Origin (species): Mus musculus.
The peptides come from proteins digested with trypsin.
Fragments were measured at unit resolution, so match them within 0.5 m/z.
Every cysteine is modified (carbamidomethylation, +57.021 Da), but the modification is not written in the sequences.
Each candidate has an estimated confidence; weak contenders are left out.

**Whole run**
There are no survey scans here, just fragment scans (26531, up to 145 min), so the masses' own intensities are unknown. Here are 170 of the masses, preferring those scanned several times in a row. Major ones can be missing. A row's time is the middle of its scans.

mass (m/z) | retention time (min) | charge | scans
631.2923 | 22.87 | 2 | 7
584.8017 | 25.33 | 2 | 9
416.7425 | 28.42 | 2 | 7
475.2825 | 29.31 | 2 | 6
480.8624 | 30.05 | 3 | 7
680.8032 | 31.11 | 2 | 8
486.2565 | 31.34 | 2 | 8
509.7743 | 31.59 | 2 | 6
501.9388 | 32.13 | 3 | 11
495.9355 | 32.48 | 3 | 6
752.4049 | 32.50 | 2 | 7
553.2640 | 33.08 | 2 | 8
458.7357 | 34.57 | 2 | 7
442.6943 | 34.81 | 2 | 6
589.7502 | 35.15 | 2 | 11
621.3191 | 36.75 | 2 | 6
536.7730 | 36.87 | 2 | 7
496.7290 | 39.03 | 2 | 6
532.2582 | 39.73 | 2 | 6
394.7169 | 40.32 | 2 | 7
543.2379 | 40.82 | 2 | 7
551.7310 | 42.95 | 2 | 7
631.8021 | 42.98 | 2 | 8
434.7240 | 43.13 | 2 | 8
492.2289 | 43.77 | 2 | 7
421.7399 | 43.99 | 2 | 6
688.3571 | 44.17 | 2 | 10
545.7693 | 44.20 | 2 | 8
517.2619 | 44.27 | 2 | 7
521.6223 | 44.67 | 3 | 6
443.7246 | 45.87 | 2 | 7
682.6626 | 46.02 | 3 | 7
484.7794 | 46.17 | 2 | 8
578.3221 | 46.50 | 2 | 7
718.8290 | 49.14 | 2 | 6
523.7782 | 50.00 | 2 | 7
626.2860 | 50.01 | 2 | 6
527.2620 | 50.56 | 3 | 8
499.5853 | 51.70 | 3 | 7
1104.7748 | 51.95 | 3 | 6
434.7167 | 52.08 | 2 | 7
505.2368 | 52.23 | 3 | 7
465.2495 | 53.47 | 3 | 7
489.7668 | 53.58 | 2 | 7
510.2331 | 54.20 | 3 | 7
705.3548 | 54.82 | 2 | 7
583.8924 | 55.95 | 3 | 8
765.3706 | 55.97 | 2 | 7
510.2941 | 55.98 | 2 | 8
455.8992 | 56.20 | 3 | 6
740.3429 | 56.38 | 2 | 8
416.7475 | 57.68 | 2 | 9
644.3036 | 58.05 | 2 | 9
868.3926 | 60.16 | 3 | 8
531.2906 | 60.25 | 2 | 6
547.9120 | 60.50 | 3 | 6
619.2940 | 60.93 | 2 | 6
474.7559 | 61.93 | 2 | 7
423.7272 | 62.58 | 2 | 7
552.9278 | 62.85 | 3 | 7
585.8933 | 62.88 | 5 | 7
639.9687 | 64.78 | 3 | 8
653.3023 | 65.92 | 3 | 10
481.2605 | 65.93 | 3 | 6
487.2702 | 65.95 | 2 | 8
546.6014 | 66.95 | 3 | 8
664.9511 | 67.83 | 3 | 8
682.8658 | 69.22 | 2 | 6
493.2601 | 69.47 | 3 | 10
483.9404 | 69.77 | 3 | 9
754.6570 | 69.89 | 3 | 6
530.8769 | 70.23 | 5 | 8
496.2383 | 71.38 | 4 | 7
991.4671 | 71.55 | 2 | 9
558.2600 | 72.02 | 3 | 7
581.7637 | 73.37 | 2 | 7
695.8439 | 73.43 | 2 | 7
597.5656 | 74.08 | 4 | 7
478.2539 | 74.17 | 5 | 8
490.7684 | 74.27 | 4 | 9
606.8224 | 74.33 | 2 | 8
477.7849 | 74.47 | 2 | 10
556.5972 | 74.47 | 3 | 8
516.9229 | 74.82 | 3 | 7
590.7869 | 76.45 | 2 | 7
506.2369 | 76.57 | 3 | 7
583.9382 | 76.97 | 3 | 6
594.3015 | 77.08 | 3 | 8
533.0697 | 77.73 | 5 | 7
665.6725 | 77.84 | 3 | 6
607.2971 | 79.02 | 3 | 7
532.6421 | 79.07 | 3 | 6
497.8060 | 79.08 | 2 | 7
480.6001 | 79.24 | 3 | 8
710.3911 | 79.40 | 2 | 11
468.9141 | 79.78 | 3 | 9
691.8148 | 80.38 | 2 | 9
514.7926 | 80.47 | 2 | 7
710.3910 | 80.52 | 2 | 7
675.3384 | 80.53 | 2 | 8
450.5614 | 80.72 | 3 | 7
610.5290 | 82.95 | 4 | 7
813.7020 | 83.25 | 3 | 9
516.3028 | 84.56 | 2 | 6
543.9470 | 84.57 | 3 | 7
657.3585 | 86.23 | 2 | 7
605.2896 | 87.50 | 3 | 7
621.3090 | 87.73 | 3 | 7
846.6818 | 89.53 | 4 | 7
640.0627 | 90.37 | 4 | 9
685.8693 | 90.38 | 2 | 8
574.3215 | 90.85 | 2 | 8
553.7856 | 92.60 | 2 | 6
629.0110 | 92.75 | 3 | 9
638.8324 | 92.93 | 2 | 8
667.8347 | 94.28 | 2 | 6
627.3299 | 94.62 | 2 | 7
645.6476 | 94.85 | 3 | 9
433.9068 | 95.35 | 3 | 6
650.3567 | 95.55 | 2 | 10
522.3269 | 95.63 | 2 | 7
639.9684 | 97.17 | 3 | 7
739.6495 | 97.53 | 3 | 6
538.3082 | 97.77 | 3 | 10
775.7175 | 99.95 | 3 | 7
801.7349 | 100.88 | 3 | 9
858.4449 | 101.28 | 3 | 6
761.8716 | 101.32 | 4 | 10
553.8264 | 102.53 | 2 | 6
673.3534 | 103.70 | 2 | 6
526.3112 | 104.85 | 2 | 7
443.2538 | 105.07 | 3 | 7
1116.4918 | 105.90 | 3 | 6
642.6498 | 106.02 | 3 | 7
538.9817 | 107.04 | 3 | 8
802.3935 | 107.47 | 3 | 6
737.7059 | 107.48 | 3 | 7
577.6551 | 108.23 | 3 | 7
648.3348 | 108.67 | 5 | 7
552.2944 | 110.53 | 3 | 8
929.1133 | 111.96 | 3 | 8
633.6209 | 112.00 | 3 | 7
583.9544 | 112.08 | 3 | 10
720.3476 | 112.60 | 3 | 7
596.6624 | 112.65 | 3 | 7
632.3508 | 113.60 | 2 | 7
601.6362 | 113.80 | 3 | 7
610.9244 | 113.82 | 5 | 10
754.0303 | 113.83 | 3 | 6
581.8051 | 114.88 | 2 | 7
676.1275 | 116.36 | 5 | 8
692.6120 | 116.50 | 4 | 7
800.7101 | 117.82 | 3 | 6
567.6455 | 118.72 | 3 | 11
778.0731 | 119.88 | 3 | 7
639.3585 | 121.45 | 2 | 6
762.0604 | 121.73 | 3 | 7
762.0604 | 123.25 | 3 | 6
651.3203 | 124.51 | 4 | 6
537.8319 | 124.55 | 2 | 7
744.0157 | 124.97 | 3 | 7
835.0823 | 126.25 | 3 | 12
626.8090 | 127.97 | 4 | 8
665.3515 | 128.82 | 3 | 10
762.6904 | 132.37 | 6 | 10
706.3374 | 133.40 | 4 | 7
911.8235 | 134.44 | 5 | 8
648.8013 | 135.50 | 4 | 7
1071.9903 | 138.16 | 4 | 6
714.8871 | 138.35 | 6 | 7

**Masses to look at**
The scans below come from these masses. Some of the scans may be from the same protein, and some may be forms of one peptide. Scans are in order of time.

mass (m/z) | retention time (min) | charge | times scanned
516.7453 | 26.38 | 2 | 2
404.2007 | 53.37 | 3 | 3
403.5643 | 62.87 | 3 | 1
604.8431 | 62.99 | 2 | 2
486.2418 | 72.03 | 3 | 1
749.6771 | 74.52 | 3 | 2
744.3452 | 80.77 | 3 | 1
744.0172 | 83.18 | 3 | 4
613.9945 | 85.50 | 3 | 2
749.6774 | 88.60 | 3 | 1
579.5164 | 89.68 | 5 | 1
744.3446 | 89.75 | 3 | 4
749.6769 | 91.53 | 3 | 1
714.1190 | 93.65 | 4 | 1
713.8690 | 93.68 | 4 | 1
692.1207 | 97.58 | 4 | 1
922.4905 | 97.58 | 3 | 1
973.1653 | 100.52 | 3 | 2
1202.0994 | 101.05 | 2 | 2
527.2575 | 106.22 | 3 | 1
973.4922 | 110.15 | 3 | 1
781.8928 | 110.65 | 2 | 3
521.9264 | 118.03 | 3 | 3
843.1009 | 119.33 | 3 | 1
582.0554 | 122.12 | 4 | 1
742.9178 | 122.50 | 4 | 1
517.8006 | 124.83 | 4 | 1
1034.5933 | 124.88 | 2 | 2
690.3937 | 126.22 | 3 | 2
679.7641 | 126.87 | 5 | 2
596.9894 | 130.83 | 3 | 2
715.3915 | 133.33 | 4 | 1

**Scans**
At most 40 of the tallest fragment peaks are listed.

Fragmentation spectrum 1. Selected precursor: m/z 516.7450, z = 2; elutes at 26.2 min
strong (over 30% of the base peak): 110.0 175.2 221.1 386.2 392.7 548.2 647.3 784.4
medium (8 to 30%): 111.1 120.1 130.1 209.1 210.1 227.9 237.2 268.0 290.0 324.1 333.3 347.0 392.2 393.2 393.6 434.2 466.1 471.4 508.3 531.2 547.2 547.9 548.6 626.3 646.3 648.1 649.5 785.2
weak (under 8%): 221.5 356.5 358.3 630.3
Proposed sequence: TFHVNSGN(deam)R
Probability correct: 98%
Protein: Pregnancy zone protein (Pzp, Q61838)
Fragment matches: immonium H = 110.0 | y6+ = 647.3 | a2+ = 221.1 | b3+ = 386.2 | y5+ = 548.2 | y7++ = 392.7 | y1+ = 175.2 | y7+ = 784.4 | y6++ = 324.1 | y6+ isotope = 648.1 | y4+ = 434.2 | y2+ = 290.0 | immonium F = 120.1 | a3+ = 358.3 | y6-NH3+ = 630.3

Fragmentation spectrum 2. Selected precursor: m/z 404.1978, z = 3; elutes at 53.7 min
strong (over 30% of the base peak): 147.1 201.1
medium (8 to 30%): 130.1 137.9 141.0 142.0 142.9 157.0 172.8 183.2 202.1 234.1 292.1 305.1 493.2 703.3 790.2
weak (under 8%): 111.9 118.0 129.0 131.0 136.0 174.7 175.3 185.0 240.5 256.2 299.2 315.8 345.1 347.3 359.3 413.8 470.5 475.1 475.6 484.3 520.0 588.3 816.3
Proposed sequence: DLSSSDLSTASK
Probability correct: 90%
Protein: Pregnancy zone protein (Pzp, Q61838)
Fragment matches: a2+ = 201.1 | y1+ = 147.1 | y2+ = 234.1 | y1-NH3+ = 130.1 | y5+ = 493.2 | y7-H2O+ = 703.3 | y3+ = 305.1 | y6-H2O+ = 588.3

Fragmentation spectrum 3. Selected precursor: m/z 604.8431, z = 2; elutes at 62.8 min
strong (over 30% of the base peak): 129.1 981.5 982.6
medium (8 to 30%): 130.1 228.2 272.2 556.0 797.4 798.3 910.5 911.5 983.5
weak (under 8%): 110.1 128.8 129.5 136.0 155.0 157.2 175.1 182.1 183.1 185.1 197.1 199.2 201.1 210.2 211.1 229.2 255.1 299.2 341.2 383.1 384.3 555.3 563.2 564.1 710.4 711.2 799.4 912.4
Proposed sequence: VKALSFYQPR
Probability correct: 99%
Protein: Pregnancy zone protein (Pzp, Q61838)
Fragment matches: y8+ = 981.5 | y8+ isotope = 982.6 | y6+ = 797.4 | y7+ = 910.5 | b2+ = 228.2 | y2+ = 272.2 | y5+ = 710.4 | b3+ = 299.2 | y4+ = 563.2 | y2-NH3+ = 255.1 | y9++ = 555.3 | immonium Y = 136.0 | b2-H2O+ = 210.2 | a4+ = 384.3 | y1+ = 175.1 | y1-H2O+ = 157.2

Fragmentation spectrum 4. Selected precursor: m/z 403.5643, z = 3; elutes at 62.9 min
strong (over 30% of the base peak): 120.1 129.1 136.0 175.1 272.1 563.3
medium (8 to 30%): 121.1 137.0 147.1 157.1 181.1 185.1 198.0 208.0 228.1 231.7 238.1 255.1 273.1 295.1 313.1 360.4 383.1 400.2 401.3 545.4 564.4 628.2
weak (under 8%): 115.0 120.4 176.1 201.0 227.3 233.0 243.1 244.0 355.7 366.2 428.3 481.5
Same neutral mass as scan 3, in a different charge state and at about the same time. Recurring here: scan 3's b2+, y1+, y2+ and y4+.
Proposed sequence: VKALSFYQPR
Probability correct: 99%
Protein: Pregnancy zone protein (Pzp, Q61838)
Fragment matches: immonium Y = 136.0 | immonium F = 120.1 | y2+ = 272.1 | y4+ = 563.3 | y1+ = 175.1 | y3+ = 400.2 | y1-H2O+ = 157.1 | y4+ isotope = 564.4 | b2+ = 228.1 | y2-NH3+ = 255.1 | y5++ = 355.7

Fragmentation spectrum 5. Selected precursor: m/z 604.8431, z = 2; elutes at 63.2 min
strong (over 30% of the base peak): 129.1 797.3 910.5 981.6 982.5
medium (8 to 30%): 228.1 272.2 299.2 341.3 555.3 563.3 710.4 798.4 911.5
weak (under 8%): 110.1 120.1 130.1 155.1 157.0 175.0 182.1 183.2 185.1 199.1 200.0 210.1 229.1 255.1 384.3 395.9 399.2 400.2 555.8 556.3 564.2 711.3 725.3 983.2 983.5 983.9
The same precursor as scan 3 and at about the same time. Shared peaks include that scan's y1+, y2+, y4+, y5+, y6+, y7+, y8+ and y9++.
Proposed sequence: VKALSFYQPR
Probability correct: 99%
Protein: Pregnancy zone protein (Pzp, Q61838)
Fragment matches: y8+ = 981.6 | y8+ isotope = 982.5 | y6+ = 797.3 | y7+ = 910.5 | b2+ = 228.1 | y6+ isotope = 798.4 | y7+ isotope = 911.5 | b3+ = 299.2 | y5+ = 710.4 | y2+ = 272.2 | y9++ = 555.3 | y4+ = 563.3 | b2-H2O+ = 210.1 | y2-NH3+ = 255.1 | y5+ isotope = 711.3 | immonium F = 120.1 | y1+ = 175.0 | a4+ = 384.3 | y3+ = 400.2 | y6++ = 399.2

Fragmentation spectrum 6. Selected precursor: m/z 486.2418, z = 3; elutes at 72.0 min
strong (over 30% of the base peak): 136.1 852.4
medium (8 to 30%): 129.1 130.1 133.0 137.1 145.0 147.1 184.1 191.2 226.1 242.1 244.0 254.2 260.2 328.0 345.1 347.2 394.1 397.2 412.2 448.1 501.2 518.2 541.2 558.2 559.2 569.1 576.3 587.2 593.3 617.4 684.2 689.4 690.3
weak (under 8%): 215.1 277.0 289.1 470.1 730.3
Proposed sequence: GSGSGCVYLQTSLK
Probability correct: 99%
Protein: Pregnancy zone protein (Pzp, Q61838)
Fragment matches: immonium Y = 136.1 | y7+ = 852.4 | y1+ = 147.1 | y4+ = 448.1 | y6+ = 689.4 | y5+ = 576.3 | y1-H2O+ = 129.1 | y3+ = 347.2 | y6+ isotope = 690.3 | b2+ = 145.0 | y2+ = 260.2 | b7-H2O+ = 587.2 | b3-H2O+ = 184.1 | b4+ = 289.1

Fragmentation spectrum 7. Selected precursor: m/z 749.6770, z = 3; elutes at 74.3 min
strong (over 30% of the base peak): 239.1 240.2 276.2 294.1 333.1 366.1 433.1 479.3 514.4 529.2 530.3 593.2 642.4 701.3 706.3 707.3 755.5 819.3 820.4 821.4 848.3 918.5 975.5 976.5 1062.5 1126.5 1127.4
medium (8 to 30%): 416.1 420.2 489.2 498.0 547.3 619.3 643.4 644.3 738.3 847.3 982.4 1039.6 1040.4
Proposed sequence: QKEN(deam)GCFQQSGYLLNNAM(ox)K
Probability correct: 98%
Protein: Pregnancy zone protein (Pzp, Q61838)
Fragment matches: y6+ = 706.3 | y5+ = 593.2 | y10+ = 1126.5 | y4+ = 479.3 | b2-H2O+ = 239.1 | y7+ = 819.3 | y6+ isotope = 707.3 | y2+ = 294.1 | y2-H2O+ = 276.2 | b7-NH3+ = 848.3 | b7++ = 433.1 | y10+ isotope = 1127.4 | b7-H2O+ = 847.3 | y8+ = 982.4 | y9+ = 1039.6 | y11-NH3++ or y11-H2O++ = 619.3

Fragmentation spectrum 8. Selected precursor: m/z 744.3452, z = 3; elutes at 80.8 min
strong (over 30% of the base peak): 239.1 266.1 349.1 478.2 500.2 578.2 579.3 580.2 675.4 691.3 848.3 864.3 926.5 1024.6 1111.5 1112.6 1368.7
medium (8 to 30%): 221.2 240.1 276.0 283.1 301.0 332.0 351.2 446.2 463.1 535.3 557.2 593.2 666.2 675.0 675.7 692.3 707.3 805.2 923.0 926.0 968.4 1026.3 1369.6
Proposed sequence: QKENGCFQQSGYLLN(deam)NAMK
Probability correct: 70%
Could also be: QKENGCFQQSGYLLNN(deam)AMK (confidence 25%)
The site of the modification is ambiguous.
Protein: Pregnancy zone protein (Pzp, Q61838)
Fragment matches under the best match: y5+ = 578.2 | y6+ = 691.3 | b7+ = 864.3 | b2-H2O+ = 239.1 | y5+ isotope = 579.3 | y3+ = 349.1 | y10+ = 1111.5 | y9+ = 1024.6 | b4+ = 500.2 | y12-H2O++ = 675.4 | y6+ isotope = 692.3 | y4-NH3+ = 446.2 | b17-H2O++ = 968.4 | b5+ = 557.2 | y4+ = 463.1

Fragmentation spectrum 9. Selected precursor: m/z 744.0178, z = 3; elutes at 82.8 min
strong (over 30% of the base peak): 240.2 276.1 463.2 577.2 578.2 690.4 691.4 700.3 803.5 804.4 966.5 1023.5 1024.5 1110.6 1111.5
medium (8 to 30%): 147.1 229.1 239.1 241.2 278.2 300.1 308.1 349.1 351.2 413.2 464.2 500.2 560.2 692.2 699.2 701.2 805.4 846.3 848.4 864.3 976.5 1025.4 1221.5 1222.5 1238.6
Proposed sequence: QKENGCFQQSGYLLNNAMK
Probability correct: 99%
Protein: Pregnancy zone protein (Pzp, Q61838)
Fragment matches: y6+ = 690.4 | y7+ = 803.5 | y5+ = 577.2 | y9+ = 1023.5 | y10+ = 1110.6 | b2-NH3+ = 240.2 | y10+ isotope = 1111.5 | y7+ isotope = 804.4 | y6+ isotope = 691.4 | y8+ = 966.5 | b6-NH3+ = 700.3 | y4+ = 463.2 | y1+ = 147.1 | b2-H2O+ = 239.1 | y3+ = 349.1 | y2+ = 278.2 | b7+ = 864.3 | b7-H2O+ = 846.3 | y11+ = 1238.6 | y5-NH3+ = 560.2 | b4+ = 500.2 | b6-NH3+ isotope = 701.2

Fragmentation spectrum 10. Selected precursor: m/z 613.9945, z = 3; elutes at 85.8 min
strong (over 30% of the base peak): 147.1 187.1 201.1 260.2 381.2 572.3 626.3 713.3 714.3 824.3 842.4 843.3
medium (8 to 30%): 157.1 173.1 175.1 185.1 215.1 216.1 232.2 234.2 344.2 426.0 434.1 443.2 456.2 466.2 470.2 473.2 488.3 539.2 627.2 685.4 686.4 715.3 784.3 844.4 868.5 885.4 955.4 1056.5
Proposed sequence: SQKEVLVTIESSGTFSK
Probability correct: 99%
Protein: Pregnancy zone protein (Pzp, Q61838)
Fragment matches: y8+ = 842.4 | y7+ = 713.3 | y8+ isotope = 843.3 | y6+ = 626.3 | y1+ = 147.1 | b5+ = 572.3 | y3+ = 381.2 | b2+ = 216.1 | b8+ = 885.4 | b6+ = 685.4 | y2+ = 234.2 | y10+ = 1056.5 | y5+ = 539.2 | b8++ = 443.2 | b4+ = 473.2 | y6+ isotope = 627.2 | y9+ = 955.4 | b4-NH3+ = 456.2 | b3+ = 344.2 | b6+ isotope = 686.4

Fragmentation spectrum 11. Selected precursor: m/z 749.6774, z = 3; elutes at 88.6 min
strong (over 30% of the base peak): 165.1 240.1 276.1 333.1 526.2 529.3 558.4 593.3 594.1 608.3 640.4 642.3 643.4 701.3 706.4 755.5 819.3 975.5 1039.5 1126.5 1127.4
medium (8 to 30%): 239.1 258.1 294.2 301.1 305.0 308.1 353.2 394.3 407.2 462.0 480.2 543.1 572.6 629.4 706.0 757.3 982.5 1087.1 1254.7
Same precursor as scan 7, but 14 min later. Shared peaks include that scan's y2+, y5+, y6+, y7+, y8+, y9+ and y10+.
Proposed sequence: QKEN(deam)GCFQQSGYLLNNAM(ox)K
Probability correct: 85%
Protein: Pregnancy zone protein (Pzp, Q61838)
Fragment matches: y5+ = 593.3 | y7+ = 819.3 | y6+ = 706.4 | y4++ or b2-NH3+ = 240.1 | b5+ = 558.4 | y10+ = 1126.5 | y2-H2O+ = 276.1 | y9+ = 1039.5 | b2-H2O+ = 239.1 | y8+ = 982.5 | y11+ = 1254.7 | b12-H2O++ = 706.0 | y2+ = 294.2

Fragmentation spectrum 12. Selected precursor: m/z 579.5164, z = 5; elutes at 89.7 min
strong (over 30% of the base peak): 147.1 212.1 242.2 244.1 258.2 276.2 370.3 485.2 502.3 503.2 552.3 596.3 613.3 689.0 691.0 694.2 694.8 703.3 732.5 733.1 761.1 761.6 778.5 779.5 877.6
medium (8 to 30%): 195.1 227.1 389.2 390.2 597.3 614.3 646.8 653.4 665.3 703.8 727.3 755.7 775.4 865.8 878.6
Proposed sequence: KLQDQPNIQRTEVNTNHVLIYIEK
Probability correct: 99%
Protein: Pregnancy zone protein (Pzp, Q61838)
Fragment matches: y6+ = 778.5 | b4+ = 485.2 | y1+ = 147.1 | b5+ = 613.3 | y2+ = 276.2 | y19+++ = 761.1 | b5-NH3+ = 596.3 | y4+ = 552.3 | y17+++ = 691.0 | b3+ = 370.3 | b2+ = 242.2 | y7+ = 877.6 | y6++ = 390.2 | y5+ = 665.3 | y3++ = 195.1 | y3+ = 389.2 | y7+ isotope = 878.6

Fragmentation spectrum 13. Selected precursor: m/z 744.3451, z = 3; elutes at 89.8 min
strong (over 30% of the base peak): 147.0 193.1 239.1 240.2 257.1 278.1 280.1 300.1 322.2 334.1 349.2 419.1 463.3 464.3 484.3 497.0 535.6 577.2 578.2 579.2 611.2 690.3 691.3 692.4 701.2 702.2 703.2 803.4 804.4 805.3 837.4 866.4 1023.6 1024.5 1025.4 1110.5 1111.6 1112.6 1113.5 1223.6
Against scan 9, the neutral mass is about 0.98 Da heavier. Shared peaks include that scan's y1+, y2+, y3+, y4+, y5+, y6+, y7+ and y10+.
Proposed sequence: QKEN(deam)GCFQQSGYLLNNAMK
Probability correct: 70%
Could also be: QKENGCFQQSGYLLN(deam)NAMK (confidence 15%); QKENGCFQQSGYLLNN(deam)AMK (confidence 10%)
The site of the modification is ambiguous.
Protein: Pregnancy zone protein (Pzp, Q61838)
Fragment matches under the best match: y6+ = 690.3 | y5+ = 577.2 | y7+ = 803.4 | y14++ = 837.4 | y2+ = 278.1 | y1+ = 147.0 | b2+ = 257.1 | y3+ = 349.2 | y4+ = 463.3 | y10+ = 1110.5

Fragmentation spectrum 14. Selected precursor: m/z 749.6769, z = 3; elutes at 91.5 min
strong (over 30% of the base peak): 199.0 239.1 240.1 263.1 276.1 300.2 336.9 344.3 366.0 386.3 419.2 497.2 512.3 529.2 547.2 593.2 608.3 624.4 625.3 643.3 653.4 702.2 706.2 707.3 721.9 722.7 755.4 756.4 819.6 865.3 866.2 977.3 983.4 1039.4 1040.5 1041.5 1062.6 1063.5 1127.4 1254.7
The same precursor as scan 7, but 17 min later. The peaks in common include scan 7's y5+, y6+ and y9+.
Proposed sequence: QKEN(deam)GCFQQSGYLLNNAM(ox)K
Probability correct: 70%
Protein: Pregnancy zone protein (Pzp, Q61838), if the peptide is right
Fragment matches: y4++ or b2-NH3+ = 240.1 | y5+ = 593.2 | y6+ = 706.2 | y2-H2O+ = 276.1 | b7+ = 865.3 | b3+ = 386.3 | b17++ = 977.3 | y9+ = 1039.4 | y11+ = 1254.7 | b8++ = 497.2

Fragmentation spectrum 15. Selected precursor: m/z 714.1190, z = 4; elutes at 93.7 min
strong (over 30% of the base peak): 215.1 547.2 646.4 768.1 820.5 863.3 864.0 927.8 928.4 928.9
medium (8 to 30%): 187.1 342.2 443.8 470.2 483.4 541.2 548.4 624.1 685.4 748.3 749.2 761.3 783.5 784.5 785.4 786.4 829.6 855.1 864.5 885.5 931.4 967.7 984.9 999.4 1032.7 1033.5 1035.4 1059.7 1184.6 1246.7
Proposed sequence: SQKEVLVTIESSGTFSKTFHVNSGNR as its M+1 isotope
Probability correct: 85%
Protein: Pregnancy zone protein (Pzp, Q61838)
Fragment matches: y6+ = 646.4 | y17++ = 928.4 | y16++ = 863.3 | y5+ = 547.2 | b6+ = 685.4 | y7+ = 783.5 | y11+ = 1246.7 | b8+ = 885.5 | y18++ = 984.9 | y11++ = 624.1 | y21+++ = 761.3 | y19++ or b19++ = 1035.4 | y13++ = 748.3

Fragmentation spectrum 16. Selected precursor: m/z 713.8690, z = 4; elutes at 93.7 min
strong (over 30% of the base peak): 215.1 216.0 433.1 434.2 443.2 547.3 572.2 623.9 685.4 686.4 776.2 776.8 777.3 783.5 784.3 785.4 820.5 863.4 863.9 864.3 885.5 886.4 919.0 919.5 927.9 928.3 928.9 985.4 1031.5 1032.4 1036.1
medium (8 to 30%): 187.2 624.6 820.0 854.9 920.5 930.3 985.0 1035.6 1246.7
Compared with scan 10, this peptide measures about 1012.49 Da heavier. The peaks in common include scan 10's b5+, b6+, b8+ and b8++. Moved by the same mass: scan 10's y2+ to 1246.7 (y11+ here).
Proposed sequence: SQKEVLVTIESSGTFSKTFHVNSGNR
Probability correct: 99%
Protein: Pregnancy zone protein (Pzp, Q61838)
Fragment matches: y16++ = 863.4 | y7+ = 783.5 | y14++ = 776.8 | y9+ = 1031.5 | b6+ = 685.4 | y17++ = 927.9 | b8++ = 443.2 | b5+ = 572.2 | y5+ = 547.3 | y9+ isotope = 1032.4 | y11++ = 623.9 | y4+ = 433.1 | b8+ = 885.5 | y16-NH3++ or y16-H2O++ = 854.9 | y11+ = 1246.7 | y8+ = 930.3 | y15++ = 820.0

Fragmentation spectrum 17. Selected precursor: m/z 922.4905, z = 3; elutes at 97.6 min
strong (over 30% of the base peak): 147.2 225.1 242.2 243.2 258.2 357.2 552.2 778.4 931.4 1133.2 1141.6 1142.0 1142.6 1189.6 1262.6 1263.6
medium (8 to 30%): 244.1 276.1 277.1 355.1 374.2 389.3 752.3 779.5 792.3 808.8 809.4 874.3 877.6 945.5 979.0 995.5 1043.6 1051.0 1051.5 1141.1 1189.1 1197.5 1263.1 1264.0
Against scan 12, this peptide measures about 128.10 Da lighter. Shared peaks include that scan's y1+, y2+, y3+, y4+, y6+ and y7+. Moved by the same mass: scan 12's b3+ to 242.2 (b2+ here), b4+ to 357.2 (b3+ here).
Proposed sequence: LQDQPNIQRTEVNTNHVLIYIEK
Probability correct: 99%
Protein: Pregnancy zone protein (Pzp, Q61838)
Fragment matches: b2+ = 242.2 | y19++ = 1141.6 | y4+ = 552.2 | b3+ = 357.2 | y1+ = 147.2 | y21++ = 1262.6 | b2-NH3+ = 225.1 | y2-H2O+ = 258.2 | y6+ = 778.4 | y2+ = 276.1 | y3+ = 389.3 | b18++ = 1051.5 | b7+ = 809.4 | y7+ = 877.6 | b7-NH3+ = 792.3 | y16++ = 979.0 | b20++ = 1189.1

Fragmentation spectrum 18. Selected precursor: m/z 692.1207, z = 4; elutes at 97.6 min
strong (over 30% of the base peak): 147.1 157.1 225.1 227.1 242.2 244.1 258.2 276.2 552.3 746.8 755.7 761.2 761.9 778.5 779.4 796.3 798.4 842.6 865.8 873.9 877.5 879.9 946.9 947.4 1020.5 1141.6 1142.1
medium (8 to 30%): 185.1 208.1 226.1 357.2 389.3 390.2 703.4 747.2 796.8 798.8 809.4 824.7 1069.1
The same neutral mass as scan 17, in a different charge state and at about the same time. Shared peaks include scan 17's b7+, y1+, y2+, y3+, y4+, y6+, y7+ and y19++.
Proposed sequence: LQDQPNIQRTEVNTNHVLIYIEK
Probability correct: 90%
Protein: Pregnancy zone protein (Pzp, Q61838)
Fragment matches: y19+++ = 761.2 | b2+ = 242.2 | y2+ = 276.2 | y1+ = 147.1 | y6+ = 778.5 | b2-NH3+ = 225.1 | y19++ = 1141.6 | y7+ = 877.5 | b22+++ = 873.9 | y4+ = 552.3 | y6+ isotope = 779.4 | b7+ = 809.4 | b3+ = 357.2 | y3+ = 389.3

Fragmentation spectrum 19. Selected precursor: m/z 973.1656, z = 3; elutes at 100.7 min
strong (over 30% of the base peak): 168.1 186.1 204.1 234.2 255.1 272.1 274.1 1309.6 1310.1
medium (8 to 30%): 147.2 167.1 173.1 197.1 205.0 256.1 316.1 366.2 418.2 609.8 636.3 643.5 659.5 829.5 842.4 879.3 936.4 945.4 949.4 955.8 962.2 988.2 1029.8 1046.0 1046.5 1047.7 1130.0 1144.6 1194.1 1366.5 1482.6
Proposed sequence: WISKQQNSHGGFSSTQDTVVALQALSK
Probability correct: 90%
Protein: Pregnancy zone protein (Pzp, Q61838)
Fragment matches: a2+ = 272.1 | y25++ = 1309.6 | y5++ = 274.1 | y2+ = 234.2 | y8+ = 829.5 | y4+ = 418.2 | y1+ = 147.2 | y10+ = 1029.8 | b17++ = 945.4 | y11+ = 1144.6 | b17-H2O++ or b17-NH3++ = 936.4 | y26++ = 1366.5 | y6+ = 659.5 | b5+ = 643.5 | b21++ = 1130.0

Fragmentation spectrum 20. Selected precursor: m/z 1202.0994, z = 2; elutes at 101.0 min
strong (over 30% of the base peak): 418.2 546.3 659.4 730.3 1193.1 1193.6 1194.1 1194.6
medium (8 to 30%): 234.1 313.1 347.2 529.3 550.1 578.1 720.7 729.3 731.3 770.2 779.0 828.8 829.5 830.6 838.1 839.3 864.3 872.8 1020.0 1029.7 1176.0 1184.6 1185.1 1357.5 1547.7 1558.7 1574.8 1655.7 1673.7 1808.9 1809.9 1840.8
Compared with scan 19, the neutral mass is about 514.29 Da lighter. Recurring here: scan 19's y2+, y4+, y6+, y8+ and y10+. Shifted by that mass, divided by the ion's charge: that scan's b21++ to 872.8 (b17++ here).
Proposed sequence: QQNSHGGFSSTQDTVVALQALSK
Probability correct: 99%
Protein: Pregnancy zone protein (Pzp, Q61838)
Fragment matches: p-NH3++ = 1194.1 | y7+ = 730.3 | p-H2O++ = 1193.1 | y4+ = 418.2 | y5+ = 546.3 | y6+ = 659.4 | y8+ = 829.5 | y3+ = 347.2 | y2+ = 234.1 | y5-NH3+ = 529.3 | y10+ = 1029.7 | y18+ isotope = 1809.9 | b13-NH3+ = 1357.5 | y15+ = 1547.7 | y18+ = 1808.9 | y8+ isotope = 830.6 | y7+ isotope = 731.3 | b5-NH3+ = 578.1 | b16+ = 1673.7 | b15+ = 1574.8 | b17++ = 872.8 | b18-NH3+ = 1840.8 | b16-H2O+ = 1655.7

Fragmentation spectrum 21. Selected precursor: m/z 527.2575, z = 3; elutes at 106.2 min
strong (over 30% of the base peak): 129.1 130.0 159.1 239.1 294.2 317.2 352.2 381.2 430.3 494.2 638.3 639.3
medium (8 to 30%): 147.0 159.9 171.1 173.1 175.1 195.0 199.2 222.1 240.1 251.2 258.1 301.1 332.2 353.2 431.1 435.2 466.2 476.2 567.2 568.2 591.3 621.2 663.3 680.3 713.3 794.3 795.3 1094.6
Proposed sequence: THITN(deam)AFNWLSM(ox)K
Probability correct: 70%
Could also be: THITNAFN(deam)WLSM(ox)K (confidence 30%)
The site of the modification is ambiguous.
Protein: Pregnancy zone protein (Pzp, Q61838)
Fragment matches under the best match: b2+ = 239.1 | immonium W = 159.1 | y3+ = 381.2 | y4+ = 494.2 | b3+ = 352.2 | b6+ = 639.3 | y1-H2O+ = 129.1 | y2+ = 294.2 | b4-H2O+ = 435.2 | y5+ = 680.3 | y1+ = 147.0 | b5+ = 568.2 | y6+ = 794.3 | b6-H2O+ = 621.2 | y5-NH3+ = 663.3 | y4-H2O+ = 476.2 | b10-H2O++ = 591.3

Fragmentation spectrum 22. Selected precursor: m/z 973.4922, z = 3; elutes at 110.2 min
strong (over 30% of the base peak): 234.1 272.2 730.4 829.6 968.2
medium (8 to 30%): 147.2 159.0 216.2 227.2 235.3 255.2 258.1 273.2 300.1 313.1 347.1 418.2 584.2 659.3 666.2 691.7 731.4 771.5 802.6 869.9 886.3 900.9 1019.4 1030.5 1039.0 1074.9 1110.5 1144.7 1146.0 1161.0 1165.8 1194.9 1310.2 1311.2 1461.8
Relative to scan 19, this peptide measures about 0.98 Da heavier. Recurring here: that scan's y1+, y2+, y4+, y6+, y8+ and y11+.
Proposed sequence: WISKQQN(deam)SHGGFSSTQDTVVALQALSK
Probability correct: 80%
Could also be: WISKQQ(deam)NSHGGFSSTQDTVVALQALSK (confidence 5%)
The site of the modification is ambiguous.
Protein: Pregnancy zone protein (Pzp, Q61838)
Fragment matches under the best match: a2+ = 272.2 | y8+ = 829.6 | y7+ = 730.4 | y2+ = 234.1 | b2+ = 300.1 | y4+ = 418.2 | b10++ = 584.2 | y3+ = 347.1 | y7+ isotope = 731.4 | y11+ = 1144.7 | y1+ = 147.2 | y2-H2O+ = 216.2 | y25++ = 1310.2 | b4++ = 258.1 | b9+ = 1110.5 | b6+ = 771.5 | immonium W = 159.0 | y21++ = 1074.9 | b7+ = 886.3 | y6+ = 659.3

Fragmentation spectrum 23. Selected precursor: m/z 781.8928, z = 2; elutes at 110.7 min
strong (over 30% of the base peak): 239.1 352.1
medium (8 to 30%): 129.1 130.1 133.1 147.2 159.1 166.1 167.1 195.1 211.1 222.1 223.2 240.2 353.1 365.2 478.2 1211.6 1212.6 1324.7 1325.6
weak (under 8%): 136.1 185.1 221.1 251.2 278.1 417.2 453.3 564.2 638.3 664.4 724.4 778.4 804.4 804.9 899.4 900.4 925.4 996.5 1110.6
Proposed sequence: THITNAFNWLSMK
Probability correct: 99%
Protein: Pregnancy zone protein (Pzp, Q61838)
Fragment matches: b2+ = 239.1 | b3+ = 352.1 | y10+ = 1211.6 | y11+ = 1324.7 | y3+ = 365.2 | y10+ isotope = 1212.6 | y1-H2O+ = 129.1 | b2-NH3+ = 222.1 | immonium W = 159.1 | y11+ isotope = 1325.6 | y1+ = 147.2 | y4+ = 478.2 | a2+ = 211.1 | b3+ isotope = 353.1 | y5+ = 664.4 | b8+ = 899.4 | y7+ = 925.4 | y9+ = 1110.6 | y6+ = 778.4 | b6+ = 638.3 | y2+ = 278.1 | y8+ = 996.5 | b4+ = 453.3 | b2-H2O+ = 221.1 | b8+ isotope = 900.4

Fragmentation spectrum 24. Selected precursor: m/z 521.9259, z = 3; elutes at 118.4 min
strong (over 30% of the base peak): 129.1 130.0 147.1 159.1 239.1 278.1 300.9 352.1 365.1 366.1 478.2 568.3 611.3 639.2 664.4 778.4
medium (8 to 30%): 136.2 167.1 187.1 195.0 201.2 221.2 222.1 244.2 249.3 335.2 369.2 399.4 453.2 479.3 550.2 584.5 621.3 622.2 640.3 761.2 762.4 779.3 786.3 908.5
Compared with scan 23, this peptide measures about 0.98 Da heavier. Recurring here: scan 23's b3+, b4+, y1+, y2+, y3+, y4+, y5+ and y6+.
Proposed sequence: THITN(deam)AFNWLSMK
Probability correct: 98%
Protein: Pregnancy zone protein (Pzp, Q61838)
Fragment matches: b2+ = 239.1 | immonium W = 159.1 | y3+ = 365.1 | b3+ = 352.1 | y1-H2O+ = 129.1 | b6+ = 639.2 | y4+ = 478.2 | y1+ = 147.1 | y6+ = 778.4 | y5+ = 664.4 | b5+ = 568.3 | y2+ = 278.1 | b6-H2O+ = 621.3 | b7+ = 786.3 | y6+ isotope = 779.3 | b5-H2O+ = 550.2 | b4+ = 453.2 | b6+ isotope = 640.3 | b2-H2O+ = 221.2

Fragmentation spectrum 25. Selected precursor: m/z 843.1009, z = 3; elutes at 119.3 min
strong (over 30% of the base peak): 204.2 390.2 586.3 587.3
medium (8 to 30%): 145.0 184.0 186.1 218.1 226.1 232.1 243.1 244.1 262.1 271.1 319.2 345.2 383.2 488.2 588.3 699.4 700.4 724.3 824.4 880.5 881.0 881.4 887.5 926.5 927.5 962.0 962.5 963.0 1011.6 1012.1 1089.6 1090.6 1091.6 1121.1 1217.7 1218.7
Proposed sequence: GSGSGCVYLQTSLKYNILPVADGK
Probability correct: 99%
Protein: Pregnancy zone protein (Pzp, Q61838)
Fragment matches: y6+ = 586.3 | y6+ isotope = 587.3 | y4+ = 390.2 | y2+ = 204.2 | y10+ = 1089.6 | y7+ = 699.4 | y17++ = 962.0 | b3-H2O+ = 184.0 | y3+ = 319.2 | b2+ = 145.0 | y9+ = 926.5 | y16++ = 880.5 | y7+ isotope = 700.4 | b6-H2O+ = 488.2 | y23+++ or y15++ = 824.4 | b4-H2O+ = 271.1 | y10+ isotope = 1090.6 | y9+ isotope = 927.5 | y2-H2O+ = 186.1 | y11+ = 1217.7

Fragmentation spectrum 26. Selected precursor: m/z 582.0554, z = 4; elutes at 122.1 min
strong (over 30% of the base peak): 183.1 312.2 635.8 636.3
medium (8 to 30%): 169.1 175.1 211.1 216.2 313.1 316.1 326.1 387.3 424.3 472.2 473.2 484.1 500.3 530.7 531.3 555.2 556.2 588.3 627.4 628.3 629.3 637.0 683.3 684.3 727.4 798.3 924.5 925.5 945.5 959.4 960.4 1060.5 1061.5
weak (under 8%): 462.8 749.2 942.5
Proposed sequence: APFALQVNTLPLN(deam)FDKAGDHR
Probability correct: 98%
Protein: Pregnancy zone protein (Pzp, Q61838)
Fragment matches: y2+ = 312.2 | y11++ = 636.3 | b6+ = 628.3 | y9+ = 1060.5 | y5+ = 555.2 | y1+ = 175.1 | y9++ = 530.7 | y8+ = 945.5 | y6+ = 683.3 | y8++ = 473.2 | b4+ = 387.3 | b3+ = 316.1 | b2+ = 169.1 | b7+ = 727.4 | b9-H2O+ = 924.5 | y7+ = 798.3 | b5+ = 500.3 | y5+ isotope = 556.2 | y11+++ = 424.3 | b6+ isotope = 629.3 | y4+ = 484.1 | b9-H2O++ = 462.8 | b9+ = 942.5

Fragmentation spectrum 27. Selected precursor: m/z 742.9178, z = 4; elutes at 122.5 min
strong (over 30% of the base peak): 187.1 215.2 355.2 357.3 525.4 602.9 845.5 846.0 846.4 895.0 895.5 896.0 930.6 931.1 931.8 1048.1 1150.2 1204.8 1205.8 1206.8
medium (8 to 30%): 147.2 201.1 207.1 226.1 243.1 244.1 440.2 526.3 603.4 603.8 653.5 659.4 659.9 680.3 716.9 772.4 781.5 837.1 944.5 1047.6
Proposed sequence: LTNQTLGFSFAVEQDIPVKNLKPAPIK
Probability correct: 98%
Protein: Pregnancy zone protein (Pzp, Q61838)
Fragment matches: y11+ = 1204.8 | y5+ = 525.4 | y11+ isotope = 1205.8 | y3+ = 357.3 | y16++ = 895.5 | a2+ = 187.1 | y11++ = 602.9 | y15++ = 845.5 | y17++ = 930.6 | y19++ = 1048.1 | b2+ = 215.2 | y12++ = 659.4 | y5+ isotope = 526.3 | y2-NH3+ = 243.1 | y14-H2O++ or y14-NH3++ = 772.4 | y6+ = 653.5 | y13++ = 716.9 | y1+ = 147.2 | b4-NH3+ = 440.2 | b9-H2O+ = 944.5

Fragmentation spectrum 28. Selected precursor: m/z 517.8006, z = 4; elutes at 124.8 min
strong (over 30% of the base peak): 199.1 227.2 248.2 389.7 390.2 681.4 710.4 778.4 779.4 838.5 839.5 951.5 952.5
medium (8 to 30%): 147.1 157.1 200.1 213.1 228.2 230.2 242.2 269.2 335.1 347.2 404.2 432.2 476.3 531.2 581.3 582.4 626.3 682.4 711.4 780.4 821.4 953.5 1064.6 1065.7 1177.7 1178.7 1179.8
Proposed sequence: LLLQEVRLPDLPGNYVTK
Probability correct: 90%
Protein: Pregnancy zone protein (Pzp, Q61838)
Fragment matches: a2+ = 199.1 | b2+ = 227.2 | y7++ = 389.7 | y7+ = 778.4 | y6+ = 681.4 | y7+ isotope = 779.4 | y2+ = 248.2 | b10+ = 1177.7 | y6+ isotope = 682.4 | b10+ isotope = 1178.7 | y1+ = 147.1 | y3+ = 347.2 | y2-H2O+ = 230.2

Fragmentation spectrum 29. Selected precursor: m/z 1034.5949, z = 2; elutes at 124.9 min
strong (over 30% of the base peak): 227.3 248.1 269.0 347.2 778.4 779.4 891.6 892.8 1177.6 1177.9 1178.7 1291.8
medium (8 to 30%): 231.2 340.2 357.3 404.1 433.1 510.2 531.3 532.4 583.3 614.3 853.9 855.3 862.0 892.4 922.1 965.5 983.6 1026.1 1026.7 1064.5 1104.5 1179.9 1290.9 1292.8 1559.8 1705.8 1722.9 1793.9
The same neutral mass as scan 28, in a different charge state and at about the same time. The peaks in common include scan 28's b2+, b10+, y2+, y3+ and y7+.
Proposed sequence: LLLQEVRLPDLPGNYVTK
Probability correct: 90%
Protein: Pregnancy zone protein (Pzp, Q61838)
Fragment matches: y2+ = 248.1 | y7+ = 778.4 | b10+ = 1177.6 | b2+ = 227.3 | y3+ = 347.2 | y8+ = 891.6 | b3+ = 340.2 | y4+ = 510.2 | b8+ = 965.5 | y2-NH3+ = 231.2 | b11+ = 1290.9

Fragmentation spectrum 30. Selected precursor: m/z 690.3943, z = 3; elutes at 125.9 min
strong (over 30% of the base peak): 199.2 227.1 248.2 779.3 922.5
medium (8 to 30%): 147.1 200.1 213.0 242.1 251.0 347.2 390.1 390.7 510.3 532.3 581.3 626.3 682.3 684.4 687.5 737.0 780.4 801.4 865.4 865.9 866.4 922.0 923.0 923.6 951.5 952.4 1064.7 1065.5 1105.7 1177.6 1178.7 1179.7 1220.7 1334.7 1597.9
Relative to scan 29, this peptide measures about 0.99 Da heavier. Shared peaks include scan 29's b2+, b10+, y2+, y3+ and y4+.
Proposed sequence: LLLQEVRLPDLPGN(deam)YVTK
Probability correct: 98%
Protein: Pregnancy zone protein (Pzp, Q61838)
Fragment matches: a2+ = 199.2 | b2+ = 227.1 | y2+ = 248.2 | y7+ = 779.3 | y15++ = 865.9 | y3+ = 347.2 | y4+ = 510.3 | y1+ = 147.1 | y7++ = 390.1 | y16++ = 922.0 | y6+ = 682.3 | y12++ = 687.5 | y13++ = 737.0 | b9++ = 532.3 | y14++ = 801.4 | b10+ = 1177.6 | b10+ isotope = 1178.7 | p-H2O+++ = 684.4

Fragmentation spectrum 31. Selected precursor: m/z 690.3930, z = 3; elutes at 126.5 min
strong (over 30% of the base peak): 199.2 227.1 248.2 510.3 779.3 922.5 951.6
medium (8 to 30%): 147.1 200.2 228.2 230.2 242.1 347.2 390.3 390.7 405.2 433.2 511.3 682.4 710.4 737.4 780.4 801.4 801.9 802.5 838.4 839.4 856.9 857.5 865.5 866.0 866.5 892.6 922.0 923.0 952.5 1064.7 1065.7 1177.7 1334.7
Same precursor as scan 30. The peaks in common include scan 30's y4+, y6+, y7+, y7++, y13++, y14++, y15++ and y16++.
Proposed sequence: LLLQEVRLPDLPGN(deam)YVTK
Probability correct: 98%
Protein: Pregnancy zone protein (Pzp, Q61838)
Fragment matches: a2+ = 199.2 | b2+ = 227.1 | y2+ = 248.2 | y4+ = 510.3 | y7+ = 779.3 | y15++ = 865.5 | y3+ = 347.2 | y14++ = 801.9 | y4+ isotope = 511.3 | y16++ = 922.0 | y1+ = 147.1 | y8+ = 892.6 | y13++ = 737.4 | b10+ = 1177.7 | y2-H2O+ = 230.2 | y7++ = 390.3 | y6+ = 682.4

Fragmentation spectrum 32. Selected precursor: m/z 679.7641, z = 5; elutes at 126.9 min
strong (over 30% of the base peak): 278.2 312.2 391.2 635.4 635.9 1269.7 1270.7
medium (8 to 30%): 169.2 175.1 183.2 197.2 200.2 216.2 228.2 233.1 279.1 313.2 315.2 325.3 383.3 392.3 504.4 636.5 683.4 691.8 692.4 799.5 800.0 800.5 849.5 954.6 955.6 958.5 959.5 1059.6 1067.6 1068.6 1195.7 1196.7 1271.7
Compared with scan 26, this peptide measures about 1069.59 Da heavier. Shared peaks include scan 26's y1+, y2+ and y6+.
Proposed sequence: YNILPVADGKAPFALQVNTLPLNFDKAGDHR
Probability correct: 90%
Protein: Pregnancy zone protein (Pzp, Q61838)
Fragment matches: y2+ = 312.2 | b2+ = 278.2 | b3+ = 391.2 | y11++ = 635.4 | y11+ = 1269.7 | y11+ isotope = 1270.7 | b4+ = 504.4 | b3+ isotope = 392.3 | y6+ = 683.4 | y14++ = 799.5 | y1+ = 175.1 | y12++ = 691.8 | y9+ = 1059.6

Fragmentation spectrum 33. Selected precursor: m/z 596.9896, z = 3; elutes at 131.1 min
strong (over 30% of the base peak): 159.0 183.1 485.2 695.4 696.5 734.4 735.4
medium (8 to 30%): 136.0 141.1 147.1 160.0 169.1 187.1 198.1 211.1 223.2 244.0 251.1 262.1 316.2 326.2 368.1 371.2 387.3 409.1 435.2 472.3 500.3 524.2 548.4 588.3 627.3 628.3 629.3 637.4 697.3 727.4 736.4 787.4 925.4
Relative to scan 26, the neutral mass is about 536.25 Da lighter. The peaks in common include that scan's b2+, b3+, b4+, b5+, b6+ and b7+. Shifted by that mass: scan 26's y6+ to 147.1 (y1+ here), y7+ to 262.1 (y2+ here), y8+ to 409.1 (y3+ here), y9+ to 524.2 (y4+ here).
Proposed sequence: APFALQVNTLPLN(deam)FDK
Probability correct: 99%
Protein: Pregnancy zone protein (Pzp, Q61838)
Fragment matches: y6+ = 734.4 | b6+ = 628.3 | y3+ = 409.1 | b3+ = 316.2 | b5+ = 500.3 | y2+ = 262.1 | y5+ = 637.4 | y4+ = 524.2 | a2+ = 141.1 | y1+ = 147.1 | b4+ = 387.3 | b7+ = 727.4 | b2+ = 169.1 | b9-NH3+ = 925.4

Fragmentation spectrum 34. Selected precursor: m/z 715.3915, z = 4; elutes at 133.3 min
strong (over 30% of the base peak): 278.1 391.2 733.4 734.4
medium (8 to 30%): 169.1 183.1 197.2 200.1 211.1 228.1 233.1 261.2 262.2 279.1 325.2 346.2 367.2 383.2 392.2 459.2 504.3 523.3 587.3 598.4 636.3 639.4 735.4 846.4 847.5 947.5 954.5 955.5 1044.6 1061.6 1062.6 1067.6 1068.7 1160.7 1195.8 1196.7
Against scan 32, this peptide measures about 536.25 Da lighter. The peaks in common include scan 32's b2+, b3+ and b4+. Moved by the same mass, divided by the ion's charge: scan 32's y9+ to 523.3 (y4+ here), y11+ to 733.4 (y6+ here), y11++ to 367.2 (y6++ here).
Proposed sequence: YNILPVADGKAPFALQVNTLPLNFDK
Probability correct: 99%
Protein: Pregnancy zone protein (Pzp, Q61838)
Fragment matches: b2+ = 278.1 | y6+ = 733.4 | b3+ = 391.2 | y6+ isotope = 734.4 | y9+ = 1061.6 | y4+ = 523.3 | b4+ = 504.3 | y2+ = 262.2 | y7+ = 846.4 | y17+++ = 639.4 | b2-NH3+ = 261.2 | y5+ = 636.3 | y10+ = 1160.7 | y8+ = 947.5 | y19++ or y9-NH3+ = 1044.6 | y6++ = 367.2 | y7+ isotope = 847.5

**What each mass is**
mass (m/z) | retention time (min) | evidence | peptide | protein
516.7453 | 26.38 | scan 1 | TFHVNSGN(deam)R | Pzp
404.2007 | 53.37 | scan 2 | DLSSSDLSTASK | Pzp
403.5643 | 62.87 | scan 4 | VKALSFYQPR | Pzp
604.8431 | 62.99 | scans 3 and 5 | VKALSFYQPR | Pzp
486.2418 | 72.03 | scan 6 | GSGSGCVYLQTSLK | Pzp
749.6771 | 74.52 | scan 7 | QKEN(deam)GCFQQSGYLLNNAM(ox)K | Pzp
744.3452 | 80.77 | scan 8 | QKENGCFQQSGYLLN(deam)NAMK (site uncertain) | Pzp
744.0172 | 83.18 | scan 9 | QKENGCFQQSGYLLNNAMK | Pzp
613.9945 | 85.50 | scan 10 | SQKEVLVTIESSGTFSK | Pzp
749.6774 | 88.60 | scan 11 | QKEN(deam)GCFQQSGYLLNNAM(ox)K | Pzp
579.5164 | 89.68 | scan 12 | KLQDQPNIQRTEVNTNHVLIYIEK | Pzp
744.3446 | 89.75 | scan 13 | QKEN(deam)GCFQQSGYLLNNAMK (site uncertain) | Pzp
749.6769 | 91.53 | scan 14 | QKEN(deam)GCFQQSGYLLNNAM(ox)K (uncertain) | Pzp, if the peptide is right
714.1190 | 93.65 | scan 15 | SQKEVLVTIESSGTFSKTFHVNSGNR as its M+1 isotope | Pzp
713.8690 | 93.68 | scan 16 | SQKEVLVTIESSGTFSKTFHVNSGNR | Pzp
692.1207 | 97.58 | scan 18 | LQDQPNIQRTEVNTNHVLIYIEK | Pzp
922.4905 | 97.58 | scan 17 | LQDQPNIQRTEVNTNHVLIYIEK | Pzp
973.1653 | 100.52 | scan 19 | WISKQQNSHGGFSSTQDTVVALQALSK | Pzp
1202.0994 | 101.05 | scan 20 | QQNSHGGFSSTQDTVVALQALSK | Pzp
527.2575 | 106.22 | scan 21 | THITN(deam)AFNWLSM(ox)K (site uncertain) | Pzp
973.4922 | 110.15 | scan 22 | WISKQQN(deam)SHGGFSSTQDTVVALQALSK (site uncertain) | Pzp
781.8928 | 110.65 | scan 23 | THITNAFNWLSMK | Pzp
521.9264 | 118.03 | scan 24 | THITN(deam)AFNWLSMK | Pzp
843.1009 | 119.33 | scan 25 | GSGSGCVYLQTSLKYNILPVADGK | Pzp
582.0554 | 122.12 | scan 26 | APFALQVNTLPLN(deam)FDKAGDHR | Pzp
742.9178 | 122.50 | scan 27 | LTNQTLGFSFAVEQDIPVKNLKPAPIK | Pzp
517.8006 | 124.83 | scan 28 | LLLQEVRLPDLPGNYVTK | Pzp
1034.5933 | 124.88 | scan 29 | LLLQEVRLPDLPGNYVTK | Pzp
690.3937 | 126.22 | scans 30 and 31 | LLLQEVRLPDLPGN(deam)YVTK | Pzp
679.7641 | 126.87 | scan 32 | YNILPVADGKAPFALQVNTLPLNFDKAGDHR | Pzp
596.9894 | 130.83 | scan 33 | APFALQVNTLPLN(deam)FDK | Pzp
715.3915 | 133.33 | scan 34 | YNILPVADGKAPFALQVNTLPLNFDK | Pzp

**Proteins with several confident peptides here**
- Scans 1, 2, 3, 4, 5, 6, 7, 8, 9, 10, 11, 12, 13, 15, 16, 17, 18, 19, 20, 21, 22, 23, 24, 25, 26, 27, 28, 29, 30, 31, 32, 33 and 34: 19 peptides of Pregnancy zone protein (Pzp, Q61838). These scans cover residues 1074-1105, 1204-1213, 1240-1251, 1255-1281, 1290-1378 and 1417-1467 of its 1495 residues. Scan 14 may belong here too.